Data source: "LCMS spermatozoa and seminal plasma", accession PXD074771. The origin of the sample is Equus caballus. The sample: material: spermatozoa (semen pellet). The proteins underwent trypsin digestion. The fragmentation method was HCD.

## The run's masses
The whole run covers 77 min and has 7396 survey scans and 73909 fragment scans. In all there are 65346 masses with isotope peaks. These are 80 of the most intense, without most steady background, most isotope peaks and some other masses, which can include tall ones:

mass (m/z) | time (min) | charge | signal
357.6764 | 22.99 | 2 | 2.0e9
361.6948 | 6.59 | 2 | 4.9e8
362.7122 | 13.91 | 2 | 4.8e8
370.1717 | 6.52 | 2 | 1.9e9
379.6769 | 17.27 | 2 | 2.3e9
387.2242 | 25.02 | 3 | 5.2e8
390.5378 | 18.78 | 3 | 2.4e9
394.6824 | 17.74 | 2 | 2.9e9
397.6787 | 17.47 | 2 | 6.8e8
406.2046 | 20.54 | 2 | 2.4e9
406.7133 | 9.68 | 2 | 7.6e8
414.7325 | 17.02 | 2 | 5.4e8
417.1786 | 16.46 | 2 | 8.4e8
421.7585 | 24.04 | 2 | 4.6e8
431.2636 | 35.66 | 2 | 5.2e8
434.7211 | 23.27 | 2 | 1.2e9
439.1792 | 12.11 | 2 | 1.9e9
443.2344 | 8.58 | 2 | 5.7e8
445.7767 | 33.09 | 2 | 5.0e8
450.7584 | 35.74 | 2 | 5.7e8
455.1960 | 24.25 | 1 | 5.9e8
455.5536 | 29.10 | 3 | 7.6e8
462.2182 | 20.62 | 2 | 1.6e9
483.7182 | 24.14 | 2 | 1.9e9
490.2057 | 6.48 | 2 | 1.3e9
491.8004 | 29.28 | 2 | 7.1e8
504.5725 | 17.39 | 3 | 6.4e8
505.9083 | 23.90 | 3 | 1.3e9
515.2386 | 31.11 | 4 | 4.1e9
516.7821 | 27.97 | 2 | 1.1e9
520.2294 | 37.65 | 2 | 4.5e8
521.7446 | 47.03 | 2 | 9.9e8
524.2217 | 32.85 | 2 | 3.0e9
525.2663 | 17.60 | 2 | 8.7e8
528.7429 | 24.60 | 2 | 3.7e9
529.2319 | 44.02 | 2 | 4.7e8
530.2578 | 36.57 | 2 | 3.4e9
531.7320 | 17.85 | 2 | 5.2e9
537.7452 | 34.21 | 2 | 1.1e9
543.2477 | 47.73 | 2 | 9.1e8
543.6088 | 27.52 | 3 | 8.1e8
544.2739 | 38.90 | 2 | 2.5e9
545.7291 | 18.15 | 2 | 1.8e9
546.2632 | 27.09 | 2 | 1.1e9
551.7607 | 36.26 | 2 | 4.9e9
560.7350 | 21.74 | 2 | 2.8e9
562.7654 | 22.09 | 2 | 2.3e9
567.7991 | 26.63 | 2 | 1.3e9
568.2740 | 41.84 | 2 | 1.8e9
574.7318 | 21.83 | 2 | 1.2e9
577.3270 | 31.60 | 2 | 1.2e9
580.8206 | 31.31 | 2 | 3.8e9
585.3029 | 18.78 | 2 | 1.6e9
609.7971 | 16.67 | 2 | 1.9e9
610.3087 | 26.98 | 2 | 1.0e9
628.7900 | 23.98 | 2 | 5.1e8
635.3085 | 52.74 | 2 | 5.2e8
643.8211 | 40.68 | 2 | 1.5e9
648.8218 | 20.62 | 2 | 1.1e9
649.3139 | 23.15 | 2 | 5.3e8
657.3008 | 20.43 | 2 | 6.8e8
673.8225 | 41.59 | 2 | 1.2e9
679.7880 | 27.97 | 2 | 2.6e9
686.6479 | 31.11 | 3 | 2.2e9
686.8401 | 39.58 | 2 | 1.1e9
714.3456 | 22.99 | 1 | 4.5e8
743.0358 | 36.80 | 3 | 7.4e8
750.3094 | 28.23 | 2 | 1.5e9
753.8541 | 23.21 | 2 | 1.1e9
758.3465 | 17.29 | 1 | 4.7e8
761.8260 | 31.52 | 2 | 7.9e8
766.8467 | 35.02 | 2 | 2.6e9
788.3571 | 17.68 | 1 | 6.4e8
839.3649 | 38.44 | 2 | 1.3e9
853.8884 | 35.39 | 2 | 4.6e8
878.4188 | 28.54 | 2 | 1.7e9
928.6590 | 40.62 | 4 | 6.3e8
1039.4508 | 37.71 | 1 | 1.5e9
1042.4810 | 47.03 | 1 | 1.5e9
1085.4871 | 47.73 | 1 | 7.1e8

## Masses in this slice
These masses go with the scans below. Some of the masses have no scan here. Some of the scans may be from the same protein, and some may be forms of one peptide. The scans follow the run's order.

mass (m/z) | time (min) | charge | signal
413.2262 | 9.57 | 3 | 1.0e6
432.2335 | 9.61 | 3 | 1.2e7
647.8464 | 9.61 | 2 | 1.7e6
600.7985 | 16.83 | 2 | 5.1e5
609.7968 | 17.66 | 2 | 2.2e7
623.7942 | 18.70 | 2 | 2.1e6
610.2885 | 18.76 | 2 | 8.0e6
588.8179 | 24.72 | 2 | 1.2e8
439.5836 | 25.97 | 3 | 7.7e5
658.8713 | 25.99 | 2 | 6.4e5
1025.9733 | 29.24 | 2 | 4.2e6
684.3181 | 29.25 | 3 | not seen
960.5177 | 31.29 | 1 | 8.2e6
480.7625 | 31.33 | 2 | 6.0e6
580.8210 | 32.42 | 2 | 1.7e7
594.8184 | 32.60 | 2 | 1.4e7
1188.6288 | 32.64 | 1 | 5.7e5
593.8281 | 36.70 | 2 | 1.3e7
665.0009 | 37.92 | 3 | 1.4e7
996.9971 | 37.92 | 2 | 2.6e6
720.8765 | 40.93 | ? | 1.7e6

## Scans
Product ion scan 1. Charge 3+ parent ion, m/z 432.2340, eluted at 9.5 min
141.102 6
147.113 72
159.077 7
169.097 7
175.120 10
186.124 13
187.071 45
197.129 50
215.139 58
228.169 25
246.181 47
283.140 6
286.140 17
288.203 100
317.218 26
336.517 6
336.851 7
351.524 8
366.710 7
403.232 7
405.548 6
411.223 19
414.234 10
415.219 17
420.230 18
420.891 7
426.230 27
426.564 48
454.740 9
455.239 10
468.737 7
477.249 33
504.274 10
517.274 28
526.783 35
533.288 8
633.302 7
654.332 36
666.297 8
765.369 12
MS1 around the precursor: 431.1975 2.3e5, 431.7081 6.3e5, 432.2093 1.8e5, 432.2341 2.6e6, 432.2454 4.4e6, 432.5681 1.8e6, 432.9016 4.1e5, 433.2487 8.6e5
Call: EIVNK[+57.0215]HNDLR
Certainty: good
Lower-ranked matches: none
Source protein: Cysteine-rich secretory protein 3 (CRISP3, O19010)
Fragment assignments:
- y1, 175.12
- a2, 215.14
- y2, 288.20
- y8^3, 351.52
- y3, 403.23
- y6-H2O^2, 411.22
- y6^2, 420.23
- precursor-H2O^3, 426.23
- precursor-NH3^3, 426.56
- y7-NH3^2, 468.74
- y7^2, 477.25
- y4, 517.27
- y8^2, 526.78
- y5, 654.33

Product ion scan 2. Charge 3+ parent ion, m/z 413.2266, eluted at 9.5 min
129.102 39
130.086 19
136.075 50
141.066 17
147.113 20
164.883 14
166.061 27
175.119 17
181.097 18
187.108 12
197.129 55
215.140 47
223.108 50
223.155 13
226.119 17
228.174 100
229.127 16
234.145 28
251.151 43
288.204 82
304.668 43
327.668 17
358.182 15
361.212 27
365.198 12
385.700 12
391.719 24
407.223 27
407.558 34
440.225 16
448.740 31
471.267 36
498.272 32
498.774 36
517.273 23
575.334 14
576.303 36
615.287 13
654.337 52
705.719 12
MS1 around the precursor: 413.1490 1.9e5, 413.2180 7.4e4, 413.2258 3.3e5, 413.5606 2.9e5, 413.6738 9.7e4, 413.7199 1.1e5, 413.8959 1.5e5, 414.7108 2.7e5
Relative to scan 1, this peptide measures about 57.02 Da lighter. Shared peaks include scan 1's y1, y2, y4 and y5. Shifted by that mass, divided by the ion's charge: that scan's y6^2 to 391.72, y7^2 to 448.74, y8^2 to 498.27.
Call: EIVNKHNDLR
Certainty: firm
Lower-ranked matches: none
Source protein: Cysteine-rich secretory protein 3 (CRISP3, O19010)
Fragment assignments:
- y1, 175.12
- a2, 215.14
- y2, 288.20
- y5^2, 327.67
- y6^2, 391.72
- precursor-H2O^3, 407.22
- precursor-NH3^3, 407.56
- y7-NH3^2, 440.23
- y7^2, 448.74
- y8^2, 498.27
- y8^2 isotope, 498.77
- y4, 517.27
- y5, 654.34

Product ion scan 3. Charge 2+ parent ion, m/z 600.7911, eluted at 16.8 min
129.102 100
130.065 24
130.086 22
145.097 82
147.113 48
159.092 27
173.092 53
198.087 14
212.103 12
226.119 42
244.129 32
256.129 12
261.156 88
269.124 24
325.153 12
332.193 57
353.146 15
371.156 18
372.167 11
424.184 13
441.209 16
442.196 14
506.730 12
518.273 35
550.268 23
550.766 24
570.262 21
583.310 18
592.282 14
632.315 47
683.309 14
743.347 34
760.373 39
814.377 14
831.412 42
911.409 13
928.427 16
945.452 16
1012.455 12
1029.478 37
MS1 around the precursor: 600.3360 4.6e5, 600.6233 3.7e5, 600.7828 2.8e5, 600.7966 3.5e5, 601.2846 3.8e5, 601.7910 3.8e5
Call: TAT[-18.0106]NAQNWANK
Certainty: good
Lower-ranked matches: none
Source protein: Cysteine-rich secretory protein 3 (CRISP3, O19010)
Fragment assignments:
- y1-H2O, 129.10
- y1-NH3, 130.09
- a2, 145.10
- y1, 147.11
- immonium W, 159.09
- b2, 173.09
- int(T[-18.0106]N), 198.09
- y2-NH3, 244.13
- b3, 256.13
- y2, 261.16
- int(AT[-18.0106]N), 269.12
- y3, 332.19
- b4-NH3, 353.15
- int(NWA), 372.17
- b5-NH3, 424.18
- b5, 441.21
- y4, 518.27
- y10^2, 550.27
- y10^2 isotope, 550.77
- precursor-NH3^2, 592.28
- y5, 632.32
- b7, 683.31
- y6-NH3, 743.35
- y6, 760.37
- y7-NH3, 814.38
- y7, 831.41
- y8-NH3, 928.43
- y8, 945.45

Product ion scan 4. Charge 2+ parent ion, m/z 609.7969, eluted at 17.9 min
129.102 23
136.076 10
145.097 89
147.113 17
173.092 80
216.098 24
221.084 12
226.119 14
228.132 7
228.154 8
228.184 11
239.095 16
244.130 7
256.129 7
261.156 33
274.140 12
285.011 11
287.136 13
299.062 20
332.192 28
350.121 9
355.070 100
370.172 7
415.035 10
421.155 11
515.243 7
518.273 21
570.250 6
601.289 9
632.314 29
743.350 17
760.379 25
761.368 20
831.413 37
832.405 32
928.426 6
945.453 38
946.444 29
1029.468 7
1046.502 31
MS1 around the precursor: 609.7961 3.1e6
Relative to scan 3, the neutral mass is about 18.01 Da heavier. Shared peaks include that scan's y1, y2, y3, y4, y5, y6, y7 and y8. Moved by the same mass: scan 3's b3 to 274.14.
Call: TATNAQNWANK
Certainty: firm
Lower-ranked matches: none
Source protein: Cysteine-rich secretory protein 3 (CRISP3, O19010)
Fragment assignments:
- y1-H2O, 129.10
- a2, 145.10
- y1, 147.11
- b2, 173.09
- int(TN), 216.10
- y2-NH3, 244.13
- b3-H2O, 256.13
- y2, 261.16
- b3, 274.14
- int(ATN), 287.14
- y3, 332.19
- b4-H2O, 370.17
- y9-NH3^2, 515.24
- y4, 518.27
- b6-NH3, 570.25
- precursor-NH3^2, 601.29
- y5, 632.31
- y6-NH3, 743.35
- y6, 760.38
- y7, 831.41
- y8-NH3, 928.43
- y8, 945.45
- y9-NH3, 1029.47
- y9, 1046.50

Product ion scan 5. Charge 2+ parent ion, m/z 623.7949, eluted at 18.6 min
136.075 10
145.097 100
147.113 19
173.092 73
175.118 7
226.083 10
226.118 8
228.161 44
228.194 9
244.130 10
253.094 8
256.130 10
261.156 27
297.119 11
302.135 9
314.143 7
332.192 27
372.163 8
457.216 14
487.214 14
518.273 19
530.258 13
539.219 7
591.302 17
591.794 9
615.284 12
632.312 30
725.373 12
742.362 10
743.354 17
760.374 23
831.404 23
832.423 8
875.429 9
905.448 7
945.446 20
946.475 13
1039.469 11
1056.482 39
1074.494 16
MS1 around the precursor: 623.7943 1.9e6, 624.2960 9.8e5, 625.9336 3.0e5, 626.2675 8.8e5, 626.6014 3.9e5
Relative to scan 4, the neutral mass is about 28.00 Da heavier. The peaks in common include that scan's y1, y2, y3, y4, y5, y6, y7 and y8. Moved by the same mass: scan 4's b3 to 302.14, y9 to 1074.49.
Call: TAT[+27.9949]NAQNWANK
Certainty: fair
Lower-ranked matches: [+27.9949]-TATNAQNWANK (speculative)
Source protein: Cysteine-rich secretory protein 3 (CRISP3, O19010)
Fragment assignments for the leading candidate:
- a2, 145.10
- y1, 147.11
- b2, 173.09
- y2-NH3, 244.13
- y2, 261.16
- b3, 302.14
- y3, 332.19
- int(NWA), 372.16
- b5, 487.21
- y4, 518.27
- y5, 632.31
- y6-NH3, 743.35
- y6, 760.37
- y7, 831.40
- y8, 945.45
- y9-H2O, 1056.48
- y9, 1074.49

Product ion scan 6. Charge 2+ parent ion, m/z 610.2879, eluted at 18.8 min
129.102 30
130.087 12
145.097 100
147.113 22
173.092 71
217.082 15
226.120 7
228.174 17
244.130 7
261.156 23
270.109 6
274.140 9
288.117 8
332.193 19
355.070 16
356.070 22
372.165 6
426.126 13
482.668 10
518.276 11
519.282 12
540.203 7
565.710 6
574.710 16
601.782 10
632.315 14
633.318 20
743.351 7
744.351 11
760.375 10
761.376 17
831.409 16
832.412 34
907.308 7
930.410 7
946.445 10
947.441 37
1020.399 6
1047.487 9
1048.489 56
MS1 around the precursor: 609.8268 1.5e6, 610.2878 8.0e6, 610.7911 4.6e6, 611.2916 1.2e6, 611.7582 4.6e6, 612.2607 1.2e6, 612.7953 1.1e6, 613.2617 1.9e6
Relative to scan 4, this peptide measures about 0.98 Da heavier. Shared peaks include scan 4's b3, y1, y2, y3, y4, y5, y6 and y7. Shifted by that mass: that scan's y8 to 946.45, y9 to 1047.49.
Call: TATN[+0.9840]AQNWANK
Certainty: firm
Lower-ranked matches: none
Source protein: Cysteine-rich secretory protein 3 (CRISP3, O19010)
Fragment assignments:
- y1-H2O, 129.10
- y1-NH3, 130.09
- a2, 145.10
- y1, 147.11
- b2, 173.09
- int(TN[+0.9840]), 217.08
- y2-NH3, 244.13
- y2, 261.16
- b3, 274.14
- y3, 332.19
- int(NWA), 372.17
- y4, 518.28
- precursor-NH3^2, 601.78
- y5, 632.32
- y6-NH3, 743.35
- y6, 760.38
- y7, 831.41
- y8, 946.45
- y9, 1047.49

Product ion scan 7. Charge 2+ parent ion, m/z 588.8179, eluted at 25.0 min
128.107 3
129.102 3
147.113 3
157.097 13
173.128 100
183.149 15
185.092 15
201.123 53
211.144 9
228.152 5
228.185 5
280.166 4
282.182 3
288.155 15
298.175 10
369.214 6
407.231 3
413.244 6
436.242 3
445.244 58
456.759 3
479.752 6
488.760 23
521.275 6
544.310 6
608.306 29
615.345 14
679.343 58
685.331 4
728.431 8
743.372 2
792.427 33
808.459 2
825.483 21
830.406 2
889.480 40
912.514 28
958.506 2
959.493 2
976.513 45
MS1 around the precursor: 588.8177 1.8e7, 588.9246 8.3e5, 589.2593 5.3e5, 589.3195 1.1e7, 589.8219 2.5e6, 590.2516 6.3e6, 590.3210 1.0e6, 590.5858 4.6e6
Call: TVSPLASNM[+15.9949]LK
Certainty: firm
Lower-ranked matches: none
Source protein: Cysteine-rich secretory protein 3 (CRISP3, O19010)
Fragment assignments:
- y1-H2O, 129.10
- y1, 147.11
- int(SP-CO), 157.10
- a2, 173.13
- int(PL-CO), 183.15
- int(SP), 185.09
- b2, 201.12
- int(PL), 211.14
- int(SPL-H2O), 280.17
- int(PLA), 282.18
- b3, 288.16
- int(SPL), 298.18
- int(SPLA), 369.21
- y3, 407.23
- y8-CH4SO^2, 413.24
- y8-H2O^2, 436.24
- y8^2, 445.24
- y9-CH4SO^2, 456.76
- y9-H2O^2, 479.75
- y9^2, 488.76
- y4, 521.28
- y5-CH4SO, 544.31
- y5, 608.31
- y6-CH4SO, 615.35
- y6, 679.34
- y7-CH4SO, 728.43
- y7, 792.43
- y8-CH4SO, 825.48
- y8, 889.48
- y9-CH4SO, 912.51
- y9-H2O, 958.51
- y9-NH3, 959.49
- y9, 976.51

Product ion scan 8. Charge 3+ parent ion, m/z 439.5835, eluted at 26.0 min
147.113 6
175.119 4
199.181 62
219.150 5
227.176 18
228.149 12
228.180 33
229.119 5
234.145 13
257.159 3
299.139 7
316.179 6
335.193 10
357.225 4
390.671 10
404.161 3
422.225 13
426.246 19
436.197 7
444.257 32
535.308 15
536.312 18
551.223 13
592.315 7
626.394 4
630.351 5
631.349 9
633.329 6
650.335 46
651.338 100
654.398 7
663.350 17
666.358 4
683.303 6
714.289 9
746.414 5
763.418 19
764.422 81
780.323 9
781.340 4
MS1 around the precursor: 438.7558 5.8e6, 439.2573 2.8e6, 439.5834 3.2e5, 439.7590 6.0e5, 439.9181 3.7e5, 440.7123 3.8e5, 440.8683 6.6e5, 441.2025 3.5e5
Call: RTVSPLASNMLK
Certainty: good
Lower-ranked matches: none
Source protein: Cysteine-rich secretory protein 3 (CRISP3, O19010)
Fragment assignments:
- y1, 147.11
- b3, 357.23
- b4-H2O, 426.25
- b4, 444.26
- y5, 592.32
- b6, 654.40
- y6, 663.35
Probable co-eluting peptide: ILDLSTSK (2+, m/z 438.76): b2 227.18, y2 234.15, y3 335.19, y4 422.23, y5 535.31, y6 650.34, y7 763.42

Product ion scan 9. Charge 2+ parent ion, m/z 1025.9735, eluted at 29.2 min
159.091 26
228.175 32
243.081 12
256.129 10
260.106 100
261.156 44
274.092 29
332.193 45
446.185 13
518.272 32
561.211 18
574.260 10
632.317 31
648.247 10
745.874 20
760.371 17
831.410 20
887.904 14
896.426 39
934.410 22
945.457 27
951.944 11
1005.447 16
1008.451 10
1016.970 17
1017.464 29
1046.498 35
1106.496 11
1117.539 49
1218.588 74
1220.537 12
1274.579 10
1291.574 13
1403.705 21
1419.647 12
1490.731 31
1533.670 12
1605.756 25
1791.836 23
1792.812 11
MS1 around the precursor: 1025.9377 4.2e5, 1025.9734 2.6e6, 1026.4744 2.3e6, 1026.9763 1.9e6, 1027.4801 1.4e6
Compared with scan 4, the neutral mass is about 832.35 Da heavier. Shared peaks include scan 4's y2, y3, y4, y5, y6, y7, y8 and y9. Moved by the same mass: scan 4's b2 to 1005.45 (b8 here), b3 to 1106.50 (b9 here).
Call: MQWDSK[+57.0215]TATNAQNWANK
Certainty: good
Lower-ranked matches: none
Source protein: Cysteine-rich secretory protein 3 (CRISP3, O19010)
Fragment assignments:
- immonium W, 159.09
- b2-NH3, 243.08
- b2, 260.11
- y2, 261.16
- y3, 332.19
- b3, 446.19
- y4, 518.27
- b4, 561.21
- int(WDSK[+57.0215]), 574.26
- y5, 632.32
- b5, 648.25
- y13^2, 745.87
- y6, 760.37
- y7, 831.41
- y15-NH3^2, 887.90
- y15^2, 896.43
- b7, 934.41
- y8, 945.46
- y16-NH3^2, 951.94
- b8, 1005.45
- precursor-H2O^2, 1016.97
- precursor-NH3^2, 1017.46
- y9, 1046.50
- b9, 1106.50
- y10, 1117.54
- y11, 1218.59
- b10, 1220.54
- b11, 1291.57
- y12, 1403.71
- b12, 1419.65
- y13, 1490.73
- b13, 1533.67
- y14, 1605.76
- y15, 1791.84

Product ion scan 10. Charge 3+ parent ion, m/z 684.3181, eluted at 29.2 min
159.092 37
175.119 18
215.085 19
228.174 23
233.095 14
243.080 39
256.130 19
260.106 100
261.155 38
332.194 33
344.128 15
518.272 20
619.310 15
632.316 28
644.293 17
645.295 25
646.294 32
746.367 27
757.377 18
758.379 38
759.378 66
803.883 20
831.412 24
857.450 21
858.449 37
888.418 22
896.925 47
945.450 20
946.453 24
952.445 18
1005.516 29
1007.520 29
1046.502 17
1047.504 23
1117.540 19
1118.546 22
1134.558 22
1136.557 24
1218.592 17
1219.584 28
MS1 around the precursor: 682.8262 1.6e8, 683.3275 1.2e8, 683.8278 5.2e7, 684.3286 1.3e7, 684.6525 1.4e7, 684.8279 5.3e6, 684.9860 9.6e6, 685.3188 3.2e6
The same neutral mass as scan 9, in a different charge state and at about the same time. Shared peaks include that scan's y3, y4, y5, y7, y8, y9, y10 and y11.
Call: MQWDSK[+57.0215]TATNAQNWANK
Certainty: fair
Lower-ranked matches: MQWD[+57.0215]SKTATNAQNWANK (speculative)
Source protein: Cysteine-rich secretory protein 3 (CRISP3, O19010), if the peptide is right
Fragment assignments for the leading candidate:
- immonium W, 159.09
- b2-NH3, 243.08
- b2, 260.11
- y2, 261.16
- y3, 332.19
- y4, 518.27
- y5, 632.32
- b11^2, 646.29
- y7, 831.41
- y8, 945.45
- y9, 1046.50
- y10, 1117.54
- y10 isotope, 1118.55
- y11, 1218.59

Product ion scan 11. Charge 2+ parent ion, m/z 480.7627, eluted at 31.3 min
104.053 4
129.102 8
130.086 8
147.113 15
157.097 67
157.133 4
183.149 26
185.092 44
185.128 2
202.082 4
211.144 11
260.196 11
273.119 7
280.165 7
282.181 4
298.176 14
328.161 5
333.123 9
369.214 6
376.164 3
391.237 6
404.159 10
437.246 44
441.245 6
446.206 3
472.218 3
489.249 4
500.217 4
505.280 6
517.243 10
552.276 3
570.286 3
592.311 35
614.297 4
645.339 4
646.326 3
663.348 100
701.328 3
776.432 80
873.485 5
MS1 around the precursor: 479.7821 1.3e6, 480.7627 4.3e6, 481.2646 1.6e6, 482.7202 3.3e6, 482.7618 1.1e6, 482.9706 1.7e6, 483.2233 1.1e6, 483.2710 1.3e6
Relative to scan 8, this peptide measures about 356.22 Da lighter. Recurring here: that scan's y1, y5 and y6. Moved by the same mass: scan 8's b6 to 298.18 (b3 here).
Call: SPLASNMLK
Certainty: firm
Lower-ranked matches: none
Source protein: Cysteine-rich secretory protein 3 (CRISP3, O19010)
Fragment assignments:
- immonium M, 104.05
- y1-H2O, 129.10
- y1-NH3, 130.09
- y1, 147.11
- a2, 157.10
- int(LA-CO), 157.13
- int(PL-CO), 183.15
- b2, 185.09
- int(LA), 185.13
- int(SN), 202.08
- int(PL), 211.14
- y2, 260.20
- int(ASN), 273.12
- b3-H2O, 280.17
- int(PLA), 282.18
- b3, 298.18
- int(SNM), 333.12
- b4, 369.21
- y3, 391.24
- int(ASNM), 404.16
- y8^2, 437.25
- int(SNML), 446.21
- y4, 505.28
- b6-H2O, 552.28
- b6, 570.29
- y5, 592.31
- int(PLASNM), 614.30
- y6-H2O, 645.34
- y6-NH3, 646.33
- y6, 663.35
- b7, 701.33
- y7, 776.43
- y8, 873.49

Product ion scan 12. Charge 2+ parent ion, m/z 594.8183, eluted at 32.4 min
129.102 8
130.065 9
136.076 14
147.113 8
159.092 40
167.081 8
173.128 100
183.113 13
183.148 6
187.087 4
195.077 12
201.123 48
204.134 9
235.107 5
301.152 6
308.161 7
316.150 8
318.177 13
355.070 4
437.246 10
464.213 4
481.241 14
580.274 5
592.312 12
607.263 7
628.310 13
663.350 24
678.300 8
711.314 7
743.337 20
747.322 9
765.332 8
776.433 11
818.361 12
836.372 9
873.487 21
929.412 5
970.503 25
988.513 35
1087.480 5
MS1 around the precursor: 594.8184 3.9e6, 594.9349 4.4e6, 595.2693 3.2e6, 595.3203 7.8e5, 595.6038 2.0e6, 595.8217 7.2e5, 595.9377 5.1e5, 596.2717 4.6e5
Against scan 7, this peptide measures about 12.00 Da heavier. The peaks in common include that scan's b2 and y1. Shifted by that mass: that scan's y9 to 988.51.
Call: TVS[+27.9949]PLASNMLK
Certainty: good
Lower-ranked matches: none
Source protein: Cysteine-rich secretory protein 3 (CRISP3, O19010)
Fragment assignments:
- y1-H2O, 129.10
- y1, 147.11
- a2, 173.13
- b2-H2O, 183.11
- b2, 201.12
- b3, 316.15
- y8^2, 437.25
- y5, 592.31
- y6, 663.35
- y7, 776.43
- y8, 873.49
- y9-H2O, 970.50
- y9, 988.51

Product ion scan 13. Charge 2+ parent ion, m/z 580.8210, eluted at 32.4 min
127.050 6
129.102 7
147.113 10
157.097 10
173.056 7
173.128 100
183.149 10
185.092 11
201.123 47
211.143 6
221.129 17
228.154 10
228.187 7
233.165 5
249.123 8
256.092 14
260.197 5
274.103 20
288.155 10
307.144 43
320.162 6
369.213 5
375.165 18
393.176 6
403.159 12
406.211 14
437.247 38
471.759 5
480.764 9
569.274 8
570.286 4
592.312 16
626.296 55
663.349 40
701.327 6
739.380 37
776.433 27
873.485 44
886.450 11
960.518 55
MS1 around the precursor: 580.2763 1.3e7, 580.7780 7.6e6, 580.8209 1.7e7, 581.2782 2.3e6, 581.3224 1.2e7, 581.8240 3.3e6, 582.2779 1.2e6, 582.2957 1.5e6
Compared with scan 7, this peptide measures about 15.99 Da lighter. Shared peaks include that scan's b2, b3 and y1. Shifted by that mass, divided by the ion's charge: scan 7's y5 to 592.31, y6 to 663.35, y7 to 776.43, y8 to 873.49, y8^2 to 437.25.
Call: TVSPLASNMLK
Certainty: firm
Lower-ranked matches: none
Source protein: Cysteine-rich secretory protein 3 (CRISP3, O19010)
Fragment assignments:
- y1-H2O, 129.10
- y1, 147.11
- int(SP-CO), 157.10
- a2, 173.13
- int(PL-CO), 183.15
- int(SP), 185.09
- b2, 201.12
- int(PL), 211.14
- y2, 260.20
- b3, 288.16
- int(SPLA), 369.21
- y8^2, 437.25
- y9-H2O^2, 471.76
- y9^2, 480.76
- y5, 592.31
- y6, 663.35
- y7, 776.43
- y8, 873.49
- y9, 960.52
Probable co-eluting peptide: GDTFIGYVC[+57.0215]K (2+, m/z 580.28): b2 173.06, b3 274.10, y2 307.14, y3 406.21, y4 569.27, y5 626.30, y6 739.38, y7 886.45

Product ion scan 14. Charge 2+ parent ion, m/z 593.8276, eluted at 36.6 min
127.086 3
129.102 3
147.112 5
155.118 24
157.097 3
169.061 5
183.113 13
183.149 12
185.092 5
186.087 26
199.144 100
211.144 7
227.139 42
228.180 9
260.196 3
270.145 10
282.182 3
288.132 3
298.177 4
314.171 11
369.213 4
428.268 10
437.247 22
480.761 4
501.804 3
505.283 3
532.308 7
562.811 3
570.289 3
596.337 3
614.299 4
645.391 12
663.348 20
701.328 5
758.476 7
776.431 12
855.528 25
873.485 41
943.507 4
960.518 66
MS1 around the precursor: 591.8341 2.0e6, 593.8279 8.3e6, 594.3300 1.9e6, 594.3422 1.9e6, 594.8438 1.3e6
Relative to scan 13, this peptide measures about 26.01 Da heavier. Shared peaks include scan 13's y1, y2, y6, y7, y8, y8^2, y9 and y9^2. Moved by the same mass: that scan's b2 to 227.14, b3 to 314.17.
Call: [+26.0157]-TVSPLASNMLK
Certainty: tentative
Lower-ranked matches: none
Source protein: Cysteine-rich secretory protein 3 (CRISP3, O19010), if the peptide is right
Fragment assignments:
- y1-H2O, 129.10
- y1, 147.11
- int(SP-CO), 157.10
- int(PL-CO), 183.15
- int(SP), 185.09
- a2, 199.14
- int(PL), 211.14
- b2, 227.14
- y2, 260.20
- int(PLA), 282.18
- int(SPL), 298.18
- b3, 314.17
- int(SPLA), 369.21
- y8^2, 437.25
- y9^2, 480.76
- y4, 505.28
- int(PLASNM), 614.30
- y6, 663.35
- y7, 776.43
- y8, 873.49
- y9, 960.52

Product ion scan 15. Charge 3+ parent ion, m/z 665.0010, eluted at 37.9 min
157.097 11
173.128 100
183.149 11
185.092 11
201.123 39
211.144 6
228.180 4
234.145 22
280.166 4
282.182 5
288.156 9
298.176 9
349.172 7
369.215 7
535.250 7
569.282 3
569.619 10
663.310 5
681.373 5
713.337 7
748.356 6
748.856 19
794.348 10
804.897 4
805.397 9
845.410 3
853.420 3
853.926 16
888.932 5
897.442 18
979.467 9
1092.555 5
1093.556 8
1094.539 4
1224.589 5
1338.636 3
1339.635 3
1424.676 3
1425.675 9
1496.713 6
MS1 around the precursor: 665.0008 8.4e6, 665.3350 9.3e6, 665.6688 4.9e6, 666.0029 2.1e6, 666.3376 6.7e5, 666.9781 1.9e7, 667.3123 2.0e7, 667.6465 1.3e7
Against scan 13, the neutral mass is about 832.35 Da heavier. Shared peaks include scan 13's b2 and b3. Moved by the same mass, divided by the ion's charge: scan 13's y1 to 979.47 (y7 here), y2 to 1092.56 (y8 here), y5 to 1424.68 (y11 here), y8^2 to 853.42 (y14^2 here).
Call: TVSPLASNMLK[+57.0215]MQWDSK
Certainty: good
Lower-ranked matches: none
Source protein: Cysteine-rich secretory protein 3 (CRISP3, O19010)
Fragment assignments:
- int(SP-CO), 157.10
- a2, 173.13
- int(PL-CO), 183.15
- int(SP), 185.09
- b2, 201.12
- int(PL), 211.14
- y2, 234.15
- int(SPL-H2O), 280.17
- int(PLA), 282.18
- b3, 288.16
- int(SPL), 298.18
- y3, 349.17
- int(SPLA), 369.22
- y4, 535.25
- y14^3, 569.28
- y5, 663.31
- y12^2, 748.36
- y6, 794.35
- y13^2, 804.90
- y14^2, 853.42
- y7, 979.47
- y8, 1092.56
- y11, 1424.68

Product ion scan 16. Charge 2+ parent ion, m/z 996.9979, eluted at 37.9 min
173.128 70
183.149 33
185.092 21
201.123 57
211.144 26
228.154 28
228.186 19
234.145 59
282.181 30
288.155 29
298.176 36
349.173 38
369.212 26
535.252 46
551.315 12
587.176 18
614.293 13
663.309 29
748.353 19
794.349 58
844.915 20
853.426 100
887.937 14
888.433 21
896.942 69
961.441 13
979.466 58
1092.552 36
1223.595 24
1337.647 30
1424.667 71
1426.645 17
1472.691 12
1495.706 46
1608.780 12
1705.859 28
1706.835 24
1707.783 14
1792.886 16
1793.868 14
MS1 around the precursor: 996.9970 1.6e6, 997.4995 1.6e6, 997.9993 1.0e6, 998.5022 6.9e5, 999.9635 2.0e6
The same neutral mass as scan 15, in a different charge state and at about the same time. The peaks in common include that scan's y4, y5, y6, y7, y8, y11, y12^2 and y14^2.
Call: TVSPLASNMLK[+57.0215]MQWDSK
Certainty: good
Lower-ranked matches: none
Source protein: Cysteine-rich secretory protein 3 (CRISP3, O19010)
Fragment assignments:
- a2, 173.13
- int(PL-CO), 183.15
- int(SP), 185.09
- b2, 201.12
- int(PL), 211.14
- y2, 234.15
- int(PLA), 282.18
- b3, 288.16
- int(SPL), 298.18
- y3, 349.17
- int(SPLA), 369.21
- y4, 535.25
- b6-H2O, 551.32
- int(PLASNM), 614.29
- y5, 663.31
- y12^2, 748.35
- y6, 794.35
- y14-NH3^2, 844.92
- y14^2, 853.43
- y15-H2O^2, 887.94
- y15-NH3^2, 888.43
- y15^2, 896.94
- y7, 979.47
- y8, 1092.55
- y9, 1223.60
- y10, 1337.65
- y11, 1424.67
- y12, 1495.71
- y13, 1608.78
- y14, 1705.86
- y15, 1792.89

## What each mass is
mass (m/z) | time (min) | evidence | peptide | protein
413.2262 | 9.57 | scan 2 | EIVNKHNDLR | CRISP3
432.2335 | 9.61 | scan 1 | EIVNK[+57.0215]HNDLR | CRISP3
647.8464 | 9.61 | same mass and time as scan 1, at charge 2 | EIVNK[+57.0215]HNDLR | CRISP3
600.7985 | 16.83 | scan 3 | TAT[-18.0106]NAQNWANK | CRISP3
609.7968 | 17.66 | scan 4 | TATNAQNWANK | CRISP3
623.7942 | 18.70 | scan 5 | TAT[+27.9949]NAQNWANK (site uncertain) | CRISP3
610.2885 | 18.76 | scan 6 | TATN[+0.9840]AQNWANK | CRISP3
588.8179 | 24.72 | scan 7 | TVSPLASNM[+15.9949]LK | CRISP3
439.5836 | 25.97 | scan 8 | RTVSPLASNMLK | CRISP3
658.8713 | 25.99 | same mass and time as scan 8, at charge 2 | RTVSPLASNMLK | CRISP3
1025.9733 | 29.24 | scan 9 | MQWDSK[+57.0215]TATNAQNWANK | CRISP3
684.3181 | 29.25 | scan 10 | MQWDSK[+57.0215]TATNAQNWANK (uncertain) | CRISP3, if the peptide is right
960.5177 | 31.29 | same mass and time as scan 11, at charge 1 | SPLASNMLK | CRISP3
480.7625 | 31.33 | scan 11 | SPLASNMLK | CRISP3
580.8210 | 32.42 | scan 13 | TVSPLASNMLK | CRISP3
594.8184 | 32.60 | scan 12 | TVS[+27.9949]PLASNMLK | CRISP3
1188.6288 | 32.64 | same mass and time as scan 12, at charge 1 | TVS[+27.9949]PLASNMLK | CRISP3
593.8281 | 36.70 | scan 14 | [+26.0157]-TVSPLASNMLK (uncertain) | CRISP3, if the peptide is right
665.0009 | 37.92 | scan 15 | TVSPLASNMLK[+57.0215]MQWDSK | CRISP3
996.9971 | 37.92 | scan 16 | TVSPLASNMLK[+57.0215]MQWDSK | CRISP3
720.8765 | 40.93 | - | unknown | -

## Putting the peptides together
- Scans 1, 2, 3, 4, 5, 6, 7, 8, 9, 11, 12, 13, 15 and 16: 7 peptides of Cysteine-rich secretory protein 3 (CRISP3, O19010). These scans cover residues 40-78 of its 245 residues. Scans 10 and 14 may belong here too.